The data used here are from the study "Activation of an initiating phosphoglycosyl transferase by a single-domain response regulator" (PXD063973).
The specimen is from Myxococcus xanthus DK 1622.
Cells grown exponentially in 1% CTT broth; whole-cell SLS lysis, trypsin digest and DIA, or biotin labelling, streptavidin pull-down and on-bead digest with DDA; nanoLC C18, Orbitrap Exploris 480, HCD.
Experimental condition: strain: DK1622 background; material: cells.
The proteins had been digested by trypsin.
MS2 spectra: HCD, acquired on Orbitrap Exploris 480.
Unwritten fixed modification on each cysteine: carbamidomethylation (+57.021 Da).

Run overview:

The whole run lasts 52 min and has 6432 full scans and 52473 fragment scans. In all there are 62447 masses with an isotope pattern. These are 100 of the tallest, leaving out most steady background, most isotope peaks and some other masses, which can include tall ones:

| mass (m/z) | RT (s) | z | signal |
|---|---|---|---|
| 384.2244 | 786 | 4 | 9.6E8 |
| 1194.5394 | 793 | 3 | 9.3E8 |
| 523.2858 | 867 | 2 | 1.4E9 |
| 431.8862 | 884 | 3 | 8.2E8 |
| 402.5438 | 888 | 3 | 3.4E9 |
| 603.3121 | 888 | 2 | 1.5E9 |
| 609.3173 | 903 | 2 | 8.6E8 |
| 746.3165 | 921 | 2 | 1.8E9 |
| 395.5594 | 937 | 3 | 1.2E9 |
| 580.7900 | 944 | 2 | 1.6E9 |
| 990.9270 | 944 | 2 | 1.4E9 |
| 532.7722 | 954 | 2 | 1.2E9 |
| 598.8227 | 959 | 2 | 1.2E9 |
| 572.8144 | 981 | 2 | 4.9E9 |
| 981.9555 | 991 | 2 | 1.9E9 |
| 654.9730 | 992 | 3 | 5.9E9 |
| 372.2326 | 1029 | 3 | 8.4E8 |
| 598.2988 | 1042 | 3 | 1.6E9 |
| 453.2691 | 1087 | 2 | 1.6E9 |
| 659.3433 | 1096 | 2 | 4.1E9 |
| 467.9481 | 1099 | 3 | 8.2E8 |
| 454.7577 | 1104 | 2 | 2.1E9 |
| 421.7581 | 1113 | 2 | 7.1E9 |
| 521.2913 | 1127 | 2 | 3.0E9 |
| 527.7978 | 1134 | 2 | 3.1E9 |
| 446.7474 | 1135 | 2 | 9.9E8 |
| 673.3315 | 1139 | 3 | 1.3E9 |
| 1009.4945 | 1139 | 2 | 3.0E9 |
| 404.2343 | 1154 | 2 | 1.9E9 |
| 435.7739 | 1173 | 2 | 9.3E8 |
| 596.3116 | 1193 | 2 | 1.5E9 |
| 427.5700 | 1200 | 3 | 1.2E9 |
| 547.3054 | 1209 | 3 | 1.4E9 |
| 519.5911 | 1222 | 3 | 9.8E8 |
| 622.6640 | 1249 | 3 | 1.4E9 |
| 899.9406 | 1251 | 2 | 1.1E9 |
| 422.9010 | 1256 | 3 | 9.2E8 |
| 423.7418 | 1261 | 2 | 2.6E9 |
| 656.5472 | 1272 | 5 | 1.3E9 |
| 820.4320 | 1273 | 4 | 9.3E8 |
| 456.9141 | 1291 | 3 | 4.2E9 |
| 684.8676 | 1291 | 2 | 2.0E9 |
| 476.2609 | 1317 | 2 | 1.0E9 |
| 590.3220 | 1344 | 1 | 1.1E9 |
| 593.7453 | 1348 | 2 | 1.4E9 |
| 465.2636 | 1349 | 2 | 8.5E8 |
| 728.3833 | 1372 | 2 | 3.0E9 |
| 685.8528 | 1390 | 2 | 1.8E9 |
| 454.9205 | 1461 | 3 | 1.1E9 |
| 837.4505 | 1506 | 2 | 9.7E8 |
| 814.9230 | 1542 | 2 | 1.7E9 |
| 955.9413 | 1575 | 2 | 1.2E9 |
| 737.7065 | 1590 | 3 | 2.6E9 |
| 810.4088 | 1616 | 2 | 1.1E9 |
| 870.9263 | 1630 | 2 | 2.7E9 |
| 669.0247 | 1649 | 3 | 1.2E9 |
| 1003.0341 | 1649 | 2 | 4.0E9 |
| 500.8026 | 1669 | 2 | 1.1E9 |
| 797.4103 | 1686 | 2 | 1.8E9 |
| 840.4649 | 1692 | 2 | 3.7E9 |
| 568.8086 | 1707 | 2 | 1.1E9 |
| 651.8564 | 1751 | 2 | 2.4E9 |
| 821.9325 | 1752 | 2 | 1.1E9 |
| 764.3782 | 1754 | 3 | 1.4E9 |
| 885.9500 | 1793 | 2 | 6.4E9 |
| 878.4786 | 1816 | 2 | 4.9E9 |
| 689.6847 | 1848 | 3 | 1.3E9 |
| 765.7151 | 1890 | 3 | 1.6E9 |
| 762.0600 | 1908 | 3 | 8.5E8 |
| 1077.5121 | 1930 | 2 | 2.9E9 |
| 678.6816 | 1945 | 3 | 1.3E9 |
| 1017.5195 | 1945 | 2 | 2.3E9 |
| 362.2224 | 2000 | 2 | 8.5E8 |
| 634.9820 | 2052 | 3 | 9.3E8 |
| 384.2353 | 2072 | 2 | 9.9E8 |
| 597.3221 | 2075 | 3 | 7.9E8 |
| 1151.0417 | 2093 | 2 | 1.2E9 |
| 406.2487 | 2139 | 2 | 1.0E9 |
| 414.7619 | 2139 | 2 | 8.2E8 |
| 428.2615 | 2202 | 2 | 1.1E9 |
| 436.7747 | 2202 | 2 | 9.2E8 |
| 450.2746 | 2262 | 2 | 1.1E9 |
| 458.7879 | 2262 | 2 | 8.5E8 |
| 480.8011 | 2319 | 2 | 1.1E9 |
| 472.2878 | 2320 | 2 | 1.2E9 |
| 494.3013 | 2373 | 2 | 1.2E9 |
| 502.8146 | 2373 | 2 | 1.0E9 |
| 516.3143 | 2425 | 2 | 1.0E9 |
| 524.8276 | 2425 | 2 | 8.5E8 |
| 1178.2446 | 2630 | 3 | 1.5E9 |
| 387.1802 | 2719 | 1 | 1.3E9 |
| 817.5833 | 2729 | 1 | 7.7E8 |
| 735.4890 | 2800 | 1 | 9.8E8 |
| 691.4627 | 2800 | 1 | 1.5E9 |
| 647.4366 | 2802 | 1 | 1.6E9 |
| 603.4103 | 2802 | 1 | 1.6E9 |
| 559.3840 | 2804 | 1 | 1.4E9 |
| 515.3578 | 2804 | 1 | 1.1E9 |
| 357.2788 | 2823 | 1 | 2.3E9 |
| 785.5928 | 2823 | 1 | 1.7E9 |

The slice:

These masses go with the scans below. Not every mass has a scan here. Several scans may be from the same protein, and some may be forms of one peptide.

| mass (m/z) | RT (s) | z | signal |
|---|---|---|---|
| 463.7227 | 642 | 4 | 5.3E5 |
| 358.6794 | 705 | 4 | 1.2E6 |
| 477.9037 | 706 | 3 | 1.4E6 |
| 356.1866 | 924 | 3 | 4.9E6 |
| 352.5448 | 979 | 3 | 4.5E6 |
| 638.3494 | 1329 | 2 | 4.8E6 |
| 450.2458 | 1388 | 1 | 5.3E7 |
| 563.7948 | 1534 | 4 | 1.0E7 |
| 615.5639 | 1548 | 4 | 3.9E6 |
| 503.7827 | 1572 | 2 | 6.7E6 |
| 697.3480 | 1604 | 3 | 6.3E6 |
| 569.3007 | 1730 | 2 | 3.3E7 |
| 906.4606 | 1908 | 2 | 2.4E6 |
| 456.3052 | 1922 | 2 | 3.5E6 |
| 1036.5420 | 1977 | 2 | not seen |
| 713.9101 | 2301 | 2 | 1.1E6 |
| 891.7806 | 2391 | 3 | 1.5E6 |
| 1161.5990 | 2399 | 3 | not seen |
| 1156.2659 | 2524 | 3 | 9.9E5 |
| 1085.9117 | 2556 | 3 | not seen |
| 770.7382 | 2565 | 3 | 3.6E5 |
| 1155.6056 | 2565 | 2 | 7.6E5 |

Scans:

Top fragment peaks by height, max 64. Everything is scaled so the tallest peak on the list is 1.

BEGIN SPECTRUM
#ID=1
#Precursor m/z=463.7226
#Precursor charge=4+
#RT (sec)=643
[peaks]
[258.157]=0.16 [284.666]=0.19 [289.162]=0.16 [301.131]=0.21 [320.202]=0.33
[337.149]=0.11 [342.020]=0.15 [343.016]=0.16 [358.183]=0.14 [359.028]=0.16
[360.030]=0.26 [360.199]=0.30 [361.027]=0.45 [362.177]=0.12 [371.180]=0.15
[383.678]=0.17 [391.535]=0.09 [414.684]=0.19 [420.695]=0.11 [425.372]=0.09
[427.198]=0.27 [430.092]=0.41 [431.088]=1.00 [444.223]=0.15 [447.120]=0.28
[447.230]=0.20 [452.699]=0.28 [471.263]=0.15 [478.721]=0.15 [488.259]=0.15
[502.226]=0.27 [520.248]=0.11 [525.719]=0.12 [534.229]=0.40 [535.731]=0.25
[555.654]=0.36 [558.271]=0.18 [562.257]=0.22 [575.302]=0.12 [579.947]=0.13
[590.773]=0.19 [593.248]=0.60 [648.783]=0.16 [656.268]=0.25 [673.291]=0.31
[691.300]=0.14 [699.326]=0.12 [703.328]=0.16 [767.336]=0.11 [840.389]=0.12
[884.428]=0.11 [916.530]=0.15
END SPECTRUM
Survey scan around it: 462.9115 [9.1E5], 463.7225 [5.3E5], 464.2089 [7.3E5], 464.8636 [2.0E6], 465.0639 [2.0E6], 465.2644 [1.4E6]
Candidates, best first: {"GGSRLPVDDANAHDGSQR": 0.99}
Source protein: Lipoprotein (MXAN_2624, Q1D930)
Interpreted peaks: 447.23: y4; 562.26: y5; 699.33: y6; 535.73: y10(2+); 593.25: y11(2+); 691.30: y13(2+); 579.95: y16(3+); 358.18: b4; 471.26: b5; 284.67: b6(2+); 703.33: b14(2+)

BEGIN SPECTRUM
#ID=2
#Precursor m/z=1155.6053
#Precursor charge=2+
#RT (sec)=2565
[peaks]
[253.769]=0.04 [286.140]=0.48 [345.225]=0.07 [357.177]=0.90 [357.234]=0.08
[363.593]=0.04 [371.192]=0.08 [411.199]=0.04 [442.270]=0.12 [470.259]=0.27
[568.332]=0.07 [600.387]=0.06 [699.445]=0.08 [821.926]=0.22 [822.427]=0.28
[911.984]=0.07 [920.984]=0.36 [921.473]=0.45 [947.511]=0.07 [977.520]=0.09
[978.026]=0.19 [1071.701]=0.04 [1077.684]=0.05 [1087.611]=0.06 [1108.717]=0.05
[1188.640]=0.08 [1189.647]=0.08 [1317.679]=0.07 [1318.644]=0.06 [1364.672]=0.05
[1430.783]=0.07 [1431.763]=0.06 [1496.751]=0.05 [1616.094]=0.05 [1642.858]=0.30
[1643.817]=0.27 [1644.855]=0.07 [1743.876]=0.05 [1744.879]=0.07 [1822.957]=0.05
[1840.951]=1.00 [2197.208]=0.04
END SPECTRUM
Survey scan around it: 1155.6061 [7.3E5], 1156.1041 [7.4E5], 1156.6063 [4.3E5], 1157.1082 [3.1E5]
Candidates, best first: {"DVAALPTPDLETCLDVAALLGR": 0.99}
Source protein: Xaa-Pro aminopeptidase (redG, Q5U9F9)
Interpreted peaks: 345.23: y3; 600.39: y6; 699.45: y7; 1087.61: y10; 1188.64: y11; 1317.68: y12; 1430.78: y13; 1642.86: y15; 821.93: y15(2+); 1743.88: y16; 1840.95: y17; 920.98: y17(2+); 977.52: y18(2+); 286.14: b3; 357.18: b4; 470.26: b5; 1496.75: b14; 1822.96: y17-18; 911.98: y17-18(2+); 442.27: a5; 822.43: y15(2+) iso1; 978.03: y18(2+) iso1; 1189.65: y11 iso1; 1744.88: y16 iso1

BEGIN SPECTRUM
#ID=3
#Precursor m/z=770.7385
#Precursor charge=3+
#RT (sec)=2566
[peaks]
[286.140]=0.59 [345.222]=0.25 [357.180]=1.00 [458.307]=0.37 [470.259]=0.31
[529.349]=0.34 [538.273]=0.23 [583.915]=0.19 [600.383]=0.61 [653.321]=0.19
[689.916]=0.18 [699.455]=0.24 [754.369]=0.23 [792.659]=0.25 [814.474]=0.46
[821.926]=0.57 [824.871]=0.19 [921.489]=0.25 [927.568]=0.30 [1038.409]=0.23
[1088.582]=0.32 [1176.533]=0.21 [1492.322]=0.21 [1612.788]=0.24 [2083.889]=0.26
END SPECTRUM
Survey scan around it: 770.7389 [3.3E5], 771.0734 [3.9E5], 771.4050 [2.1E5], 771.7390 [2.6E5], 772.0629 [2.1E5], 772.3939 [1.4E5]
The same neutral mass as scan 2, at another charge and at about the same time. Recurring here: that scan's b3, b4, b5, y3, y6, y7 and y15(2+).
Candidates, best first: {"DVAALPTPDLETCLDVAALLGR": 0.99}
Source protein: Xaa-Pro aminopeptidase (redG, Q5U9F9)
Interpreted peaks: 345.22: y3; 458.31: y4; 529.35: y5; 600.38: y6; 699.46: y7; 814.47: y8; 927.57: y9; 821.93: y15(2+); 286.14: b3; 357.18: b4; 470.26: b5

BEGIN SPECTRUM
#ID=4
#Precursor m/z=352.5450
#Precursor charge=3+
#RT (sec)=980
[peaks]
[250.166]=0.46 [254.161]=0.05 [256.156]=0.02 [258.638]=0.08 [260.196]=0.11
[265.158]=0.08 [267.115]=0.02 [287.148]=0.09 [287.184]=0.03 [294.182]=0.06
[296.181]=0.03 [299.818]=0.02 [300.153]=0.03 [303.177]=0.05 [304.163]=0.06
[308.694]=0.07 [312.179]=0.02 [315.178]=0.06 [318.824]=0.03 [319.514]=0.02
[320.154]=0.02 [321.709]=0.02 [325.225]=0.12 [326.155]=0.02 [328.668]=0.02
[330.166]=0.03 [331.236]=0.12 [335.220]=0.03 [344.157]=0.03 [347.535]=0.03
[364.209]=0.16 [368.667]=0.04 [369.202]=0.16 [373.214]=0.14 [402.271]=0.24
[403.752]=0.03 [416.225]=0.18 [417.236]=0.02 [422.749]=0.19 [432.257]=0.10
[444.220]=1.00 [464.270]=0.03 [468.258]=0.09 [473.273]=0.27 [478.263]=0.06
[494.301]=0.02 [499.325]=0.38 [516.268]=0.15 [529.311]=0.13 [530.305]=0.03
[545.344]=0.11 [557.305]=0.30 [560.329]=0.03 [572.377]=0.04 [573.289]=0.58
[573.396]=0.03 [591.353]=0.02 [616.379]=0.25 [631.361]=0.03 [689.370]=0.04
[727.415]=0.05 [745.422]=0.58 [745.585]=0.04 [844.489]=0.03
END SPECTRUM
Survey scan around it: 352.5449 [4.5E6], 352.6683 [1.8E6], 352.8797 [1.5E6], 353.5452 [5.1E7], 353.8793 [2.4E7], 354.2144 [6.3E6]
Candidates, best first: {"SRAELPAALK": 0.99}
Source protein: Xaa-Pro aminopeptidase (redG, Q5U9F9)
Interpreted peaks: 260.20: y2; 331.24: y3; 402.27: y4; 499.33: y5; 250.17: y5(2+); 315.18: b3; 444.22: b4; 557.31: b5; 287.18: a3; 416.23: a4; 529.31: a5
Further peaks fit a co-eluting peptide: LTVEALKER, 3+, precursor 353.54. Ions: 304.16: y2; 432.26: y3; 545.34: y4; 616.38: y5; 745.42: y6; 844.49: y7

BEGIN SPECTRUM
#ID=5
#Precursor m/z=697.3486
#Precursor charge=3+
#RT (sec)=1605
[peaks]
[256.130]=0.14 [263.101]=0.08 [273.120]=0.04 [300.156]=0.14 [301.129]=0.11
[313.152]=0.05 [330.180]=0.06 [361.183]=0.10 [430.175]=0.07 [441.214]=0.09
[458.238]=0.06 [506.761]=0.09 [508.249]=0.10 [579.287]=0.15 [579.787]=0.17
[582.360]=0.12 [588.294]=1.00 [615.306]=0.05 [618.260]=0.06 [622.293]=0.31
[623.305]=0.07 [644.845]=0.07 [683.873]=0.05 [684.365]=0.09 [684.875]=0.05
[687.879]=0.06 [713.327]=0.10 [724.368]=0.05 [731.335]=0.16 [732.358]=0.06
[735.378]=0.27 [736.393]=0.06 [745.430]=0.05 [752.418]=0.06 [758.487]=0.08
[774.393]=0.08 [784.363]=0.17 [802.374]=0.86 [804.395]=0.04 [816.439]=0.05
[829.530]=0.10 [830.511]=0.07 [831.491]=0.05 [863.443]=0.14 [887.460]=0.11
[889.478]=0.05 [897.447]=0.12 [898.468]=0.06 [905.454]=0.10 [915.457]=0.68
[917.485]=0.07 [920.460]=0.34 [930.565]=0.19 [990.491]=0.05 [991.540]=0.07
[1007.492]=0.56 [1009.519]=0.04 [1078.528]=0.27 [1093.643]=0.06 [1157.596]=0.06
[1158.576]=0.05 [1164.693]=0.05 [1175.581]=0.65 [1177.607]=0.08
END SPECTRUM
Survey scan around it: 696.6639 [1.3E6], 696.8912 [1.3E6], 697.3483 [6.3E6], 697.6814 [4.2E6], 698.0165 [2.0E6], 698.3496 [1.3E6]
Candidates, best first: {"YHETSLALPASGQLNFGER": 0.99}
Source protein: Lipoprotein (MXAN_0522, Q1DEY2)
Interpreted peaks: 361.18: y3; 508.25: y4; 622.29: y5; 735.38: y6; 863.44: y7; 920.46: y8; 1007.49: y9; 1078.53: y10; 1175.58: y11; 588.29: y11(2+); 301.13: b2; 430.18: b3; 731.34: b6; 802.37: b7; 915.46: b8; 458.24: b8(2+); 506.76: b9(2+); 579.29: y11-18(2+); 579.79: y11-17(2+); 713.33: b6-18; 784.36: b7-18; 897.45: b8-18; 887.46: a8; 256.13: PAS internal; 273.12: SGQ internal; 313.15: PASG internal

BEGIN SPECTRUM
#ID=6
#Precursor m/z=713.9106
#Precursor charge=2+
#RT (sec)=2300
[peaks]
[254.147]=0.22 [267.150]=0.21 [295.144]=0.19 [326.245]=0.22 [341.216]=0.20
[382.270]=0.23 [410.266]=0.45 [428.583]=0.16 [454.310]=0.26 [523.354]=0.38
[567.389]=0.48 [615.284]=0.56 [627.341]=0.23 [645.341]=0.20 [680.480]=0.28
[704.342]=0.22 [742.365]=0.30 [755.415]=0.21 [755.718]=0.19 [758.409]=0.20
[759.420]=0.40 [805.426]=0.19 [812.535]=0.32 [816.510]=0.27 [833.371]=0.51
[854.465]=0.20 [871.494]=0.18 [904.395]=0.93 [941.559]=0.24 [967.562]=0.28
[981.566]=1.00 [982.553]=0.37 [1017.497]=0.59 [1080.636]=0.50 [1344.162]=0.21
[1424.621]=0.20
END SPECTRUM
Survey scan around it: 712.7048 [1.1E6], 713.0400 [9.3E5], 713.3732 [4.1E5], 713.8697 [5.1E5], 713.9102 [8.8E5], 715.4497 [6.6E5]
Candidates, best first: {"ILVQLIDEGVISAG": 0.90}
Source protein: TPR domain protein (MXAN_3017, Q1D7Z7)
Interpreted peaks: 326.25: b3; 454.31: b4; 567.39: b5; 680.48: b6; 981.57: b9; 1080.64: b10

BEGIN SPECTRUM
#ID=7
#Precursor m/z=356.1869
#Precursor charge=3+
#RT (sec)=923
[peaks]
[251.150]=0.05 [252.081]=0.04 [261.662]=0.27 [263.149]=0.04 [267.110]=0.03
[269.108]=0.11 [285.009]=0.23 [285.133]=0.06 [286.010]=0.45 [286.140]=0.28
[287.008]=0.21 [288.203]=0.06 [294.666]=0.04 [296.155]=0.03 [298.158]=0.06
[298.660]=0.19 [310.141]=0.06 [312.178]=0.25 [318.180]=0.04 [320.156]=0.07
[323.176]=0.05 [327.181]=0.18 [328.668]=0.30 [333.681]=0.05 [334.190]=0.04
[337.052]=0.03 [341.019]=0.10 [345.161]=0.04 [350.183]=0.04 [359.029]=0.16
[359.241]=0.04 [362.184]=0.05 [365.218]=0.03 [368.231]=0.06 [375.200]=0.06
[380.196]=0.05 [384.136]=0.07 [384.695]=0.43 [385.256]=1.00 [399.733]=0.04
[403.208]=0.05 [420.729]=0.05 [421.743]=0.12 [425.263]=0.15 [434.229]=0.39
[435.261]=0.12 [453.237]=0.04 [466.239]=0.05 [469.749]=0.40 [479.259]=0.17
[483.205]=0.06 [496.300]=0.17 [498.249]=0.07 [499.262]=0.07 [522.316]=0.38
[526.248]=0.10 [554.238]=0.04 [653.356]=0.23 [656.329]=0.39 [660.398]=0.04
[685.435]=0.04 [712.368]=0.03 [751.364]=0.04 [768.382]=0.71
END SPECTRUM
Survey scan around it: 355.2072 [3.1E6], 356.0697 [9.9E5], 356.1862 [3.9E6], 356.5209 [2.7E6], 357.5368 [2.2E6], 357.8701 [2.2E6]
Candidates, best first: {"GAAVDMHPLR": 0.99}
Source protein: Lipoprotein (MXAN_0522, Q1DEY2)
Interpreted peaks: 288.20: y2; 385.26: y3; 522.32: y4; 261.66: y4(2+); 653.36: y5; 327.18: y5(2+); 768.38: y6; 384.70: y6(2+); 434.23: y7(2+); 469.75: y8(2+); 368.23: y3-17; 751.36: y6-17; 350.18: prec-18(3+); 269.11: MH internal; 286.14: AVD internal; 384.14: DMH internal; 483.21: VDMH internal

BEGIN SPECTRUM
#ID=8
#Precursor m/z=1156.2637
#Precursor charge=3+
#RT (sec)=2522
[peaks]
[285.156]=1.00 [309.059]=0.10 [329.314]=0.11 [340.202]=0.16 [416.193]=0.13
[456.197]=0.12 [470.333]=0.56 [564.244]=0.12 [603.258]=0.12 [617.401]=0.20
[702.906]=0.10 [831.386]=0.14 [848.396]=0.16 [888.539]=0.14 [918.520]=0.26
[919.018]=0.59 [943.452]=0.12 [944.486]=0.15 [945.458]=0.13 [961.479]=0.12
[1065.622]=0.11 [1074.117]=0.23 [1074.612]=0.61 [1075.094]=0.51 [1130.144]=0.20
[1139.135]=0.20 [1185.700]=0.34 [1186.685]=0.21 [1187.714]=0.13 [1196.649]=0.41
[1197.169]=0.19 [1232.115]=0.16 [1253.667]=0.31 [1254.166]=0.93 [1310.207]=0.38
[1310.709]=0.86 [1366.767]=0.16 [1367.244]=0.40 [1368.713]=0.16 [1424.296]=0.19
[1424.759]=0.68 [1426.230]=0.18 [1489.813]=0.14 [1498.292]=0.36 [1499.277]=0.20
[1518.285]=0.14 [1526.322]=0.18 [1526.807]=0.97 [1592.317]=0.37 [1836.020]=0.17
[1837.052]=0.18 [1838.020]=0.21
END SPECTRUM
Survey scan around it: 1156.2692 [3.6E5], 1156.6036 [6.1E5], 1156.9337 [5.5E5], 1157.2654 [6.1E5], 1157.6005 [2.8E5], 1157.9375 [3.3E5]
Candidates, best first: {"GNLMGFDLIDDEPTLPLHTTTPAETAVFPIIK": 0.90}
Source protein: Lipoprotein (MXAN_0522, Q1DEY2)
Interpreted peaks: 470.33: y4; 617.40: y5; 888.54: y8; 1185.70: y11; 1836.02: y17; 918.52: y17(2+); 1074.12: y20(2+); 1253.67: y23(2+); 1310.21: y24(2+); 1366.77: y25(2+); 1526.32: y28(2+); 285.16: b3; 416.19: b4; 848.40: b8; 961.48: b9; 456.20: b5-17; 603.26: b6-17; 831.39: b8-17; 943.45: b9-18; 1310.71: y24(2+) iso1

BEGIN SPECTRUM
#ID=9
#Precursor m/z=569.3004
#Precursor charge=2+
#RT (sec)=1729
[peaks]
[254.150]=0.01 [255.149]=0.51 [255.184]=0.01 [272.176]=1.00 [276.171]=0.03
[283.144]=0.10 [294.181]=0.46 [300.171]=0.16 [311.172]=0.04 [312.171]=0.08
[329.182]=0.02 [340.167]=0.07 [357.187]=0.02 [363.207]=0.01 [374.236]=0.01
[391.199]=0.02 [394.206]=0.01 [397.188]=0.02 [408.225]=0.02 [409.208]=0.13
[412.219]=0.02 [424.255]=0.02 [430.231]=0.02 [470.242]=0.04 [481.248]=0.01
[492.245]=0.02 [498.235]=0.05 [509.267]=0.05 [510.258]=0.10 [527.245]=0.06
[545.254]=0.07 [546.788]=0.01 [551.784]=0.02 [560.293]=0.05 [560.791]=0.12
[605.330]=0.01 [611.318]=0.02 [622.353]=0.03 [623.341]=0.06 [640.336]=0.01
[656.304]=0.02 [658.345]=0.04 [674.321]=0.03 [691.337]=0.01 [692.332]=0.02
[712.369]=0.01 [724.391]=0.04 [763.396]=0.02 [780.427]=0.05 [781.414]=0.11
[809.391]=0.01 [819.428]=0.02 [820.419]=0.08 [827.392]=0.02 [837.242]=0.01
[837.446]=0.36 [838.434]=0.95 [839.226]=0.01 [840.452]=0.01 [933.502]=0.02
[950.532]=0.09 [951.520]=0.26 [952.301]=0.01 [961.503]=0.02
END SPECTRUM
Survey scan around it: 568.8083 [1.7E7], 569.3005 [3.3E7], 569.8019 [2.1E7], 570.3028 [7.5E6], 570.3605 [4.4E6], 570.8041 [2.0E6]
Candidates, best first: unassigned
Some peaks fit a peptide that may have been co-isolated: WLGGTLTNFK, 2+, precursor 568.81. Ions: 294.18: y2; 300.17: b2; 408.23: y3; 622.35: y5; 780.43: y7; 837.45: y8; 950.53: y9

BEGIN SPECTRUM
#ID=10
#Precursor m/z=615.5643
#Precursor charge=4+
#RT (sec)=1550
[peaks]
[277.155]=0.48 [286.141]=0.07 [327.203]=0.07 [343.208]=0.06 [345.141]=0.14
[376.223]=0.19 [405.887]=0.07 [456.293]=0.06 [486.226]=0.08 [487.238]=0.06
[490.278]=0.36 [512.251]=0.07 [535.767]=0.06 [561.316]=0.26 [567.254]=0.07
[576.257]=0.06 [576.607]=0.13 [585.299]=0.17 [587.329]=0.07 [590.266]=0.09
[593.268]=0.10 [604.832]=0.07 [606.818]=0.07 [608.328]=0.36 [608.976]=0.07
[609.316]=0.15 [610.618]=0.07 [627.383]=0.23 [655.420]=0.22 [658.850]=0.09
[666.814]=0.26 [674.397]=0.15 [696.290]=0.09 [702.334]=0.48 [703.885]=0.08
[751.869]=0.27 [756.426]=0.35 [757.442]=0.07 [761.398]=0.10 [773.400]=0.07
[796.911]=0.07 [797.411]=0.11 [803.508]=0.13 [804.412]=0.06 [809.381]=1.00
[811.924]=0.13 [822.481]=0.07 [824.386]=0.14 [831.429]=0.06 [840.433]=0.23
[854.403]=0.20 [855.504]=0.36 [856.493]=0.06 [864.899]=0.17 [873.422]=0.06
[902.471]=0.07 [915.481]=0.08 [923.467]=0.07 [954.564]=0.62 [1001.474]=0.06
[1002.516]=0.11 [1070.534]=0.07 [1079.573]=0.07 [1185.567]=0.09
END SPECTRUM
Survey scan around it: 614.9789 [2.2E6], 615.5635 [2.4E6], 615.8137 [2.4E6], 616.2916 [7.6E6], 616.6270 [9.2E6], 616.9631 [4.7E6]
Candidates, best first: {"VRDDVPDGFAATPDEAPLHLPAR": 0.90}
Source protein: DUF58 domain-containing protein (MXAN_2474, Q1D9H9)
Interpreted peaks: 343.21: y3; 456.29: y4; 608.33: y11(2+); 405.89: y11(3+); 658.85: y12(2+); 486.23: b4; 585.30: b5; 854.40: b8; 1001.47: b9
Further peaks fit a co-eluting peptide: YIVVEGPIGVGK, 2+, precursor 615.86. Ions: 277.16: b2; 376.22: b3; 627.38: y7; 756.43: y8; 954.56: y10

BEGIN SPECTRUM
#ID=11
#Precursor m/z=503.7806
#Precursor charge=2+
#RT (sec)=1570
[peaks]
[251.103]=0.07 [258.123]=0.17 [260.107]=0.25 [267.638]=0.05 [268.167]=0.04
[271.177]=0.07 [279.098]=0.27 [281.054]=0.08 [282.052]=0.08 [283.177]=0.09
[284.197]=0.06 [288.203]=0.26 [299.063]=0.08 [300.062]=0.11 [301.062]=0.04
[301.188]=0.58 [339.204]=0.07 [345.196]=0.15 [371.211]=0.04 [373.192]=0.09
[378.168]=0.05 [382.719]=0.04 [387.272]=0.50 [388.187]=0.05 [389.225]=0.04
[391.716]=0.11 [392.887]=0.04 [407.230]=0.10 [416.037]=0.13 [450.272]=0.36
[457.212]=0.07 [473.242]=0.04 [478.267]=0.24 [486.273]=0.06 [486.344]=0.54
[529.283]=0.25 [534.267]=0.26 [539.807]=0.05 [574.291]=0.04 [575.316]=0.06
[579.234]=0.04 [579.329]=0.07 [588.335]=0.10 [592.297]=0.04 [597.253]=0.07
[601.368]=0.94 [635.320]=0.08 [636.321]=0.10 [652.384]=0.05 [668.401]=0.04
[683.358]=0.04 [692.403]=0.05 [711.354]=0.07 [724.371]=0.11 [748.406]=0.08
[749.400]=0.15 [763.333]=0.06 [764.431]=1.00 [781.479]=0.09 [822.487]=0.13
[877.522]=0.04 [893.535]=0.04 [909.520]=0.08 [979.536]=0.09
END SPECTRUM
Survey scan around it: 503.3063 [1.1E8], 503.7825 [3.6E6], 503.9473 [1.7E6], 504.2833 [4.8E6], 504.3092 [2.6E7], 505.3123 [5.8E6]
Candidates, best first: {"ELYDVVLR": 0.99}
Source protein: Xaa-Pro aminopeptidase (redG, Q5U9F9)
Interpreted peaks: 288.20: y2; 387.27: y3; 486.34: y4; 601.37: y5; 301.19: y5(2+); 764.43: y6; 382.72: y6(2+); 877.52: y7; 271.18: y2-17; 388.19: b3-18; 251.10: YD-28 internal; 279.10: YD internal; 378.17: YDV internal

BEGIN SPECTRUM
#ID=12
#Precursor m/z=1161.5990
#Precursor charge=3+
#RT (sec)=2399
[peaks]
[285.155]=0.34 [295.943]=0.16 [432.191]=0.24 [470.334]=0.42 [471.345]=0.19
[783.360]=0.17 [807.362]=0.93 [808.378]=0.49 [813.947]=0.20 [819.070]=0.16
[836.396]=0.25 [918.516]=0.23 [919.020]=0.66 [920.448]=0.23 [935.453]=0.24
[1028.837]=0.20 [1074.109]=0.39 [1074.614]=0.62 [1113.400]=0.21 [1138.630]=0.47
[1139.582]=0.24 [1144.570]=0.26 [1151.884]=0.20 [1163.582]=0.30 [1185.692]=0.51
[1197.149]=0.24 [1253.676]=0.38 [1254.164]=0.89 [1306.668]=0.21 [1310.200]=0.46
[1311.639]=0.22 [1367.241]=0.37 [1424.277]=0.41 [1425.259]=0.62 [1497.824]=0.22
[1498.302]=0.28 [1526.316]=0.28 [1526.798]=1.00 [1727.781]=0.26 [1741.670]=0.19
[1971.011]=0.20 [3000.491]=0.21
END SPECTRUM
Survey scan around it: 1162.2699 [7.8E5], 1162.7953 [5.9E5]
Compared with scan 8, this peptide measures about 16.01 Da heavier. Recurring here: scan 8's b3, y4, y11, y17(2+), y20(2+) and y24(2+). Shifted by that mass: scan 8's b4 to 432.19.
Candidates, best first: {"GNLM(ox)GFDLIDDEPTLPLHTTTPAETAVFPIIK": 0.90}
Source protein: Lipoprotein (MXAN_0522, Q1DEY2)
Interpreted peaks: 470.33: y4; 1185.69: y11; 918.52: y17(2+); 1074.11: y20(2+); 1138.63: y21(2+); 1310.20: y24(2+); 285.16: b3; 432.19: b4; 1727.78: b16-17; 1074.61: y20(2+) iso1

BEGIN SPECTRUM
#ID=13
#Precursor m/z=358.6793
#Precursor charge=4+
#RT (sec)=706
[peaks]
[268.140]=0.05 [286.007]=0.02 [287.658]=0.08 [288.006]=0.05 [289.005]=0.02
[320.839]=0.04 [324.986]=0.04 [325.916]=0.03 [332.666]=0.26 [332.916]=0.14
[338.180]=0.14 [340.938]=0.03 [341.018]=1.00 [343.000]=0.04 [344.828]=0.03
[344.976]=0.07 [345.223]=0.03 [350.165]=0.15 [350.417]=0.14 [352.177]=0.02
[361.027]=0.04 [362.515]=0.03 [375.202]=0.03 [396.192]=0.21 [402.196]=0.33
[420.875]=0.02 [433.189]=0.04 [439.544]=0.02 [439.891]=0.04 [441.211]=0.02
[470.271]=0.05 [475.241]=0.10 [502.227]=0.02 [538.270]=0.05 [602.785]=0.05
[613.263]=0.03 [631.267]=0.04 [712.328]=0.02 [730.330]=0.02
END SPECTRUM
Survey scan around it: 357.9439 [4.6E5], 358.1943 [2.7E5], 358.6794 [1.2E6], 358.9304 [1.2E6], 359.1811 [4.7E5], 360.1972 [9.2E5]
Candidates, best first: {"NLEDRTEVHYR": 0.99}
Source protein: Iron-sulfur cluster-binding protein, Rieske family (MXAN_6489, Q1CYB2)
Interpreted peaks: 338.18: y2; 475.24: y3; 287.66: y4(2+); 352.18: y5(2+); 320.84: y7(3+); 538.27: y8(2+); 602.79: y9(2+); 402.20: y9(3+); 439.89: y10(3+); 712.33: b6-17; 502.23: EDRT internal

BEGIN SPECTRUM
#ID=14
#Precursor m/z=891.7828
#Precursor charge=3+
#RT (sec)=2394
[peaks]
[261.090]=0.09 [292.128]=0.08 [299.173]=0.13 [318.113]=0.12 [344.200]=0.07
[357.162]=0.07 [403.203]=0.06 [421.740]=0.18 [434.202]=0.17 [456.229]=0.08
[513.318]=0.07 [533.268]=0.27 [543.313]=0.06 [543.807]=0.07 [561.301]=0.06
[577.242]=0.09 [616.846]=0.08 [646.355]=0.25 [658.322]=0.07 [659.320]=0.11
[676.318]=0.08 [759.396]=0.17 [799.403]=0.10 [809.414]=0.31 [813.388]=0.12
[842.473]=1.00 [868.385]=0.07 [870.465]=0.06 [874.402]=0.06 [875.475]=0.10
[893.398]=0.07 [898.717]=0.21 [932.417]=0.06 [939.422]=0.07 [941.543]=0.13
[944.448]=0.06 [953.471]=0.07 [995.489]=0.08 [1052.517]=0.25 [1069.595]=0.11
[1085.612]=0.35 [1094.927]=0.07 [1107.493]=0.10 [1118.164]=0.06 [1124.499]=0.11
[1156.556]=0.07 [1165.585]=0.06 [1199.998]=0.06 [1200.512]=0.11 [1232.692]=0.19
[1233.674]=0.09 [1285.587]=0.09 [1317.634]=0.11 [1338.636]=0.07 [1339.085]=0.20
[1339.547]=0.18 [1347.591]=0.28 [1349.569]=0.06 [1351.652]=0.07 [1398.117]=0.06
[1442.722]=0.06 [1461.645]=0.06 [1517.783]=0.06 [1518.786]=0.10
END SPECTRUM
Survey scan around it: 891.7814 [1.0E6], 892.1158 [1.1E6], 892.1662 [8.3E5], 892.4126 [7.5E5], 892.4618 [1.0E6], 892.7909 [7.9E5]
Candidates, best first: {"DLEPGMAVTIEPGMYQVPAILSDAR": 0.90}
Source protein: Xaa-Pro aminopeptidase (redG, Q5U9F9)
Interpreted peaks: 561.30: y5; 842.47: y8; 421.74: y8(2+); 941.54: y9; 1069.60: y10; 616.85: y11(2+); 1517.78: y14; 759.40: y14(2+); 813.39: b8; 1156.56: b11; 357.16: PGMA internal; 403.20: MAVT internal; 456.23: PGMAV internal; 577.24: PGMYQ internal; 676.32: PGMYQV internal; 1518.79: y14 iso1

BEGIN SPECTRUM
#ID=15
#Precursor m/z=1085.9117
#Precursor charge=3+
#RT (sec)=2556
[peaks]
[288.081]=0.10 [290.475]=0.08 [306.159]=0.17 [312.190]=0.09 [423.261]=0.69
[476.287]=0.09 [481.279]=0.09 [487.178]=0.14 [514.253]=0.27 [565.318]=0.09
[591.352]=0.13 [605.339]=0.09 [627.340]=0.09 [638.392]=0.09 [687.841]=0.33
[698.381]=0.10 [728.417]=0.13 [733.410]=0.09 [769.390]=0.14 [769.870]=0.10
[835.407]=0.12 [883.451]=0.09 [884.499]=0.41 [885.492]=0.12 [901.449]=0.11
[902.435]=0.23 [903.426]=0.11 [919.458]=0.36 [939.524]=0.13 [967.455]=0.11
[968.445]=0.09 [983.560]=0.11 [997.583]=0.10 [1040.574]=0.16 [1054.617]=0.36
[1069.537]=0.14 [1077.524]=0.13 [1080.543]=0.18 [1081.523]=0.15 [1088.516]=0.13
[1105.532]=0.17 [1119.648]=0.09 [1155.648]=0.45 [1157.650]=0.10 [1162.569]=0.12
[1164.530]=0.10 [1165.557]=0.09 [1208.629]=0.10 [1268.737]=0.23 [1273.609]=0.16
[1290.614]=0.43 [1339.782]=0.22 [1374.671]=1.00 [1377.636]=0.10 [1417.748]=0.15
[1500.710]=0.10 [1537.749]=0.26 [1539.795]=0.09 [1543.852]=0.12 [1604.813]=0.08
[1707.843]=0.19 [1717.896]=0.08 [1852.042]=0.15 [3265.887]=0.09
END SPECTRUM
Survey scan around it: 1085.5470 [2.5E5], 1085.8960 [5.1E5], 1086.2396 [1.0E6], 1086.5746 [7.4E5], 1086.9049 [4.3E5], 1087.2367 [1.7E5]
Candidates, best first: {"GAIGTYENIWGQPLTSDIAITGIGVHPAPPLP": 0.90}
Source protein: Lipoprotein (MXAN_0522, Q1DEY2)
Interpreted peaks: 423.26: y4; 591.35: y6; 728.42: y7; 884.50: y9; 997.58: y10; 1054.62: y11; 1155.65: y12; 1268.74: y13; 1339.78: y14; 983.56: y20(2+); 919.46: b9; 1105.53: b10; 1162.57: b11; 1290.61: b12; 901.45: b9-18; 902.44: b9-17; 1088.52: b10-17; 1273.61: b12-17; 306.16: HPA internal; 312.19: PLT internal; 476.29: PAPPL internal; 514.25: PLTSD internal; 627.34: PLTSDI internal

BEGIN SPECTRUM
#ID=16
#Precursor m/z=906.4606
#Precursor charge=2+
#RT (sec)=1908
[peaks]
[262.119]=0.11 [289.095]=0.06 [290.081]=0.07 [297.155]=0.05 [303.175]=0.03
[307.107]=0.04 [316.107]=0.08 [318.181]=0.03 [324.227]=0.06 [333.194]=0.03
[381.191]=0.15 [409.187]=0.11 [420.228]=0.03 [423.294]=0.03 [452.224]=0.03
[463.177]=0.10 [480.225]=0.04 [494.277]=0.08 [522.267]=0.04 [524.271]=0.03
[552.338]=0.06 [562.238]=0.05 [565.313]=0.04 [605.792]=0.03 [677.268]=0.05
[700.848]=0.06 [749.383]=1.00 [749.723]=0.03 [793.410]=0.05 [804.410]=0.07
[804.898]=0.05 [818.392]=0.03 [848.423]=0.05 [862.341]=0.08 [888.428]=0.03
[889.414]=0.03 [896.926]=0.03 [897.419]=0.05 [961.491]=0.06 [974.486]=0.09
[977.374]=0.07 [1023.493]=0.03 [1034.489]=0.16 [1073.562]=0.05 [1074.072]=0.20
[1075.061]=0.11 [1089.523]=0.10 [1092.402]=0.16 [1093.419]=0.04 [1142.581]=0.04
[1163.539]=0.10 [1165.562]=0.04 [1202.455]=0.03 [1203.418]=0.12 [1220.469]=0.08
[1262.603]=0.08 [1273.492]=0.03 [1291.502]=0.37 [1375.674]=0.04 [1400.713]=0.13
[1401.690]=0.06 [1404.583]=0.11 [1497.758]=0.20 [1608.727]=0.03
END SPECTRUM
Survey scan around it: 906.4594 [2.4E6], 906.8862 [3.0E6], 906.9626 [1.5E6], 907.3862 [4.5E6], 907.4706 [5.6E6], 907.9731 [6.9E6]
Candidates, best first: {"VSQPPTIDGVLDDAAWK": 0.90}
Source protein: Lipoprotein (MXAN_2624, Q1D930)
Interpreted peaks: 333.19: y2; 818.39: y7; 974.49: y9; 1089.52: y10; 1400.71: y13; 700.85: y13(2+); 1497.76: y14; 749.38: y14(2+); 804.41: y15-18(2+); 804.90: y15-17(2+); 848.42: y16-17(2+); 297.16: b3-18; 524.27: PPTID internal

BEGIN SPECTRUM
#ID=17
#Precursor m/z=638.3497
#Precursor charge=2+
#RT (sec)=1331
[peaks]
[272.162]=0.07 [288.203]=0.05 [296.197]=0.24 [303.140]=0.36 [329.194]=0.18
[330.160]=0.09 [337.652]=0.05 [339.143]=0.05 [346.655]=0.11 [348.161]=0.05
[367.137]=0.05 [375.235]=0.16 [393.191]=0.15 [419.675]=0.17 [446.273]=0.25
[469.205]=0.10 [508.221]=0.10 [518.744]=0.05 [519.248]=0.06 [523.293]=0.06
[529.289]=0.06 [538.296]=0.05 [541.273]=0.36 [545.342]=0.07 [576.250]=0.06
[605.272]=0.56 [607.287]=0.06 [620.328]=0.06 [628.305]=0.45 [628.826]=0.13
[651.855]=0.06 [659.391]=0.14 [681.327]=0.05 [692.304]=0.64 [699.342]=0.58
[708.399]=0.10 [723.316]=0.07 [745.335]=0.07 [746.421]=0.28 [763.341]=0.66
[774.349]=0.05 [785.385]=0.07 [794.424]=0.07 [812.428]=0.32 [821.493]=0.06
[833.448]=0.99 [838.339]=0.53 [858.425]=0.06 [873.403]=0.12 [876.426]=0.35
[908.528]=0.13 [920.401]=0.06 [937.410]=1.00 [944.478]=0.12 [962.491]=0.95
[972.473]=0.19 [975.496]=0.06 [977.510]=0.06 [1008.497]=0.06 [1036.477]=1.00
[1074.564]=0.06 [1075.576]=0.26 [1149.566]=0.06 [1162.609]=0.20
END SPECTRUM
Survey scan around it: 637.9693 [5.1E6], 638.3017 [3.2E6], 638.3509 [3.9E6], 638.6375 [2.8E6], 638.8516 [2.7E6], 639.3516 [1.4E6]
Candidates, best first: {"LSIESSNVASLR": 0.99}
Source protein: Lipoprotein (MXAN_0522, Q1DEY2)
Interpreted peaks: 288.20: y2; 375.24: y3; 446.27: y4; 545.34: y5; 659.39: y6; 746.42: y7; 833.45: y8; 962.49: y9; 1075.58: y10; 538.30: y10(2+); 1162.61: y11; 944.48: y9-18; 529.29: y10-18(2+); 296.20: b3-18; 272.16: ASL internal

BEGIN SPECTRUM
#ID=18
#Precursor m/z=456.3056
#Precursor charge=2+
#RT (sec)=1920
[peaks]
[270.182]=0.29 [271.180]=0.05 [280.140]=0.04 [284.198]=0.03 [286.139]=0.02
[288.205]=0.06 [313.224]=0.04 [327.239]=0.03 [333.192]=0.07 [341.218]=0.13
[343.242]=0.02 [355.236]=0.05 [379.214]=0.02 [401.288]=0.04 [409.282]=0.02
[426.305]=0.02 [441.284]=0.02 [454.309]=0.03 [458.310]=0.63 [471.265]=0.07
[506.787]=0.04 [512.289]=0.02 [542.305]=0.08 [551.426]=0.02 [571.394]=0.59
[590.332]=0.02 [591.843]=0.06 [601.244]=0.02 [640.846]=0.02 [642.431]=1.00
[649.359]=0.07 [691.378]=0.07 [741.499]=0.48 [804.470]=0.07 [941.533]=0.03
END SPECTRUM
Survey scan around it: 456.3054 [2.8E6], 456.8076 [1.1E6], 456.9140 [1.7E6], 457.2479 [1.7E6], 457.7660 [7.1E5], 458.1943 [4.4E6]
Candidates, best first: {"GLVALGILR": 0.99}
Source protein: Xaa-Pro aminopeptidase (redG, Q5U9F9)
Interpreted peaks: 288.21: y2; 401.29: y3; 458.31: y4; 571.39: y5; 642.43: y6; 741.50: y7; 270.18: b3; 341.22: b4; 454.31: b5; 271.18: y2-17; 441.28: y4-17; 313.22: a4; 284.20: LVA internal; 355.24: ALGI internal
Further peaks fit a co-eluting peptide: ADVAAHITGTVWK, 3+, precursor 456.91. Ions: 286.14: b3; 333.19: y2; 590.33: y5; 691.38: y6; 804.47: y7

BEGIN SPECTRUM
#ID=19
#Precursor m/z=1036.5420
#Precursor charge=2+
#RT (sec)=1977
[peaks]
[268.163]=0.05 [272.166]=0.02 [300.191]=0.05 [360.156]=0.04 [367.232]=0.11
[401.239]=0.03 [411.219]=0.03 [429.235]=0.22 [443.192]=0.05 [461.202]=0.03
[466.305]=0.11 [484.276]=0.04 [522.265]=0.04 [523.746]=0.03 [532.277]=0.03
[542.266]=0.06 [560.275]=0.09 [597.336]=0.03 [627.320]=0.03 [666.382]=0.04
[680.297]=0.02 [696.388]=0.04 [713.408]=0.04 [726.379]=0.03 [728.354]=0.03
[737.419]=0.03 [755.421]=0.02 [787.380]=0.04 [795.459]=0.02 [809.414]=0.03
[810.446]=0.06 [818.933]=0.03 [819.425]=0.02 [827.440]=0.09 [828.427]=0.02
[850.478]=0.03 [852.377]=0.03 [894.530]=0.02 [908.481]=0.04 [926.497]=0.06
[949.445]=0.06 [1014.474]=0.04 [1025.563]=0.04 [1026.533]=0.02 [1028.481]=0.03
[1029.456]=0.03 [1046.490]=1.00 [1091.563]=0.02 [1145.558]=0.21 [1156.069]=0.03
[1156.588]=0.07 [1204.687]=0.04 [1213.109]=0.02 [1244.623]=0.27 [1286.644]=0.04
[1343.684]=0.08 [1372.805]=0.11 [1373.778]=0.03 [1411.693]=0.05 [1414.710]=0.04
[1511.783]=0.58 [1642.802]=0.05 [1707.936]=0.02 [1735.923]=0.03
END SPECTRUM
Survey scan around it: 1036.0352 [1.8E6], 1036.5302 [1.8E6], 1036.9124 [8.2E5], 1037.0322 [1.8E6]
Candidates, best first: unidentified

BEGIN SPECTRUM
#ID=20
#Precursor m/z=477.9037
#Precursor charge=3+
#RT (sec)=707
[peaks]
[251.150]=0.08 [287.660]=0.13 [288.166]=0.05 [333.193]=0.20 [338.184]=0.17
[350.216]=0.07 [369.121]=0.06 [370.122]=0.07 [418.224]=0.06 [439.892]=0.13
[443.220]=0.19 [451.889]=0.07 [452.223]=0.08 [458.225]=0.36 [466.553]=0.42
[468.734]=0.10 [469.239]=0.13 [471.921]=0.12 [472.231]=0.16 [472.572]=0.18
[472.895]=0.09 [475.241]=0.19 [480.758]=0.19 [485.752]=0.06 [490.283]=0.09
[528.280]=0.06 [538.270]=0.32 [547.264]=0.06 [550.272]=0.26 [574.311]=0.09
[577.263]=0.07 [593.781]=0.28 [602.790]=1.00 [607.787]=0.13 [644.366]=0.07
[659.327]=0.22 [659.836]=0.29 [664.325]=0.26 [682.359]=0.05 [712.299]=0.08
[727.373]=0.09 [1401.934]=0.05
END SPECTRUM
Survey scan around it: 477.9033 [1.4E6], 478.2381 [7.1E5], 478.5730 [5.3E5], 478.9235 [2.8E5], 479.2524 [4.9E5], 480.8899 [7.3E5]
The same neutral mass as scan 13, at another charge and at about the same time. Shared peaks include scan 13's y2, y3, y4(2+), y8(2+), y9(2+) and y10(3+).
Candidates, best first: {"NLEDRTEVHYR": 0.99}
Source protein: Iron-sulfur cluster-binding protein, Rieske family (MXAN_6489, Q1CYB2)
Interpreted peaks: 338.18: y2; 475.24: y3; 574.31: y4; 287.66: y4(2+); 480.76: y7(2+); 538.27: y8(2+); 602.79: y9(2+); 659.33: y10(2+); 439.89: y10(3+); 593.78: y9-18(2+); 472.23: prec-17(3+)

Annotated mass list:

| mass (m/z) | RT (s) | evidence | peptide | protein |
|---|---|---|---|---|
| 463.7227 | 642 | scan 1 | GGSRLPVDDANAHDGSQR | Lipoprotein (Q1D930) |
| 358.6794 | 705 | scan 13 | NLEDRTEVHYR | Iron-sulfur cluster-binding protein, Rieske family (Q1CYB2) |
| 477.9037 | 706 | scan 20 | NLEDRTEVHYR | Iron-sulfur cluster-binding protein, Rieske family (Q1CYB2) |
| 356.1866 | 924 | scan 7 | GAAVDMHPLR | Lipoprotein (Q1DEY2) |
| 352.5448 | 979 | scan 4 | SRAELPAALK | redG |
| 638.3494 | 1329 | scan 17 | LSIESSNVASLR | Lipoprotein (Q1DEY2) |
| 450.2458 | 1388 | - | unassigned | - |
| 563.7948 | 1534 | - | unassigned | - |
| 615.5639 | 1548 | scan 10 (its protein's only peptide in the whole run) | VRDDVPDGFAATPDEAPLHLPAR | DUF58 domain-containing protein (Q1D9H9) (rests on one peptide) |
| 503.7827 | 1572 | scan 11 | ELYDVVLR | redG |
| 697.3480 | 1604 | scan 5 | YHETSLALPASGQLNFGER | Lipoprotein (Q1DEY2) |
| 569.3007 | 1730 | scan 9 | unassigned | - |
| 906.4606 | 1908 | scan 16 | VSQPPTIDGVLDDAAWK | Lipoprotein (Q1D930) |
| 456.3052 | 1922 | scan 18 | GLVALGILR | redG |
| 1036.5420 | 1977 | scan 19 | unassigned | - |
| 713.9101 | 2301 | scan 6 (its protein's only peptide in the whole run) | ILVQLIDEGVISAG | TPR domain protein (Q1D7Z7) (rests on one peptide) |
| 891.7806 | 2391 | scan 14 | DLEPGMAVTIEPGMYQVPAILSDAR | redG |
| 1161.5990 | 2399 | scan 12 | GNLM(ox)GFDLIDDEPTLPLHTTTPAETAVFPIIK | Lipoprotein (Q1DEY2) |
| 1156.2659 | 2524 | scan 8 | GNLMGFDLIDDEPTLPLHTTTPAETAVFPIIK | Lipoprotein (Q1DEY2) |
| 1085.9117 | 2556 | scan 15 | GAIGTYENIWGQPLTSDIAITGIGVHPAPPLP | Lipoprotein (Q1DEY2) |
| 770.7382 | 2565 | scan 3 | DVAALPTPDLETCLDVAALLGR | redG |
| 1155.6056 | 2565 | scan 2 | DVAALPTPDLETCLDVAALLGR | redG |

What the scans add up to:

- Scans 1 and 16: 2 peptides of Lipoprotein (MXAN_2624, Q1D930). These scans cover residues 158-175 and 196-212 of its 400 residues.
- Scans 2, 3, 4, 11, 14 and 18: 5 peptides of Xaa-Pro aminopeptidase (redG, Q5U9F9). These scans cover residues 107-116, 119-140, 275-282, 311-319 and 379-403 of its 467 residues.
- Scans 5, 7, 8, 12, 15 and 17: 5 peptides of Lipoprotein (MXAN_0522, Q1DEY2). These scans cover residues 270-291, 392-410, 451-482 and 517-548 of its 548 residues.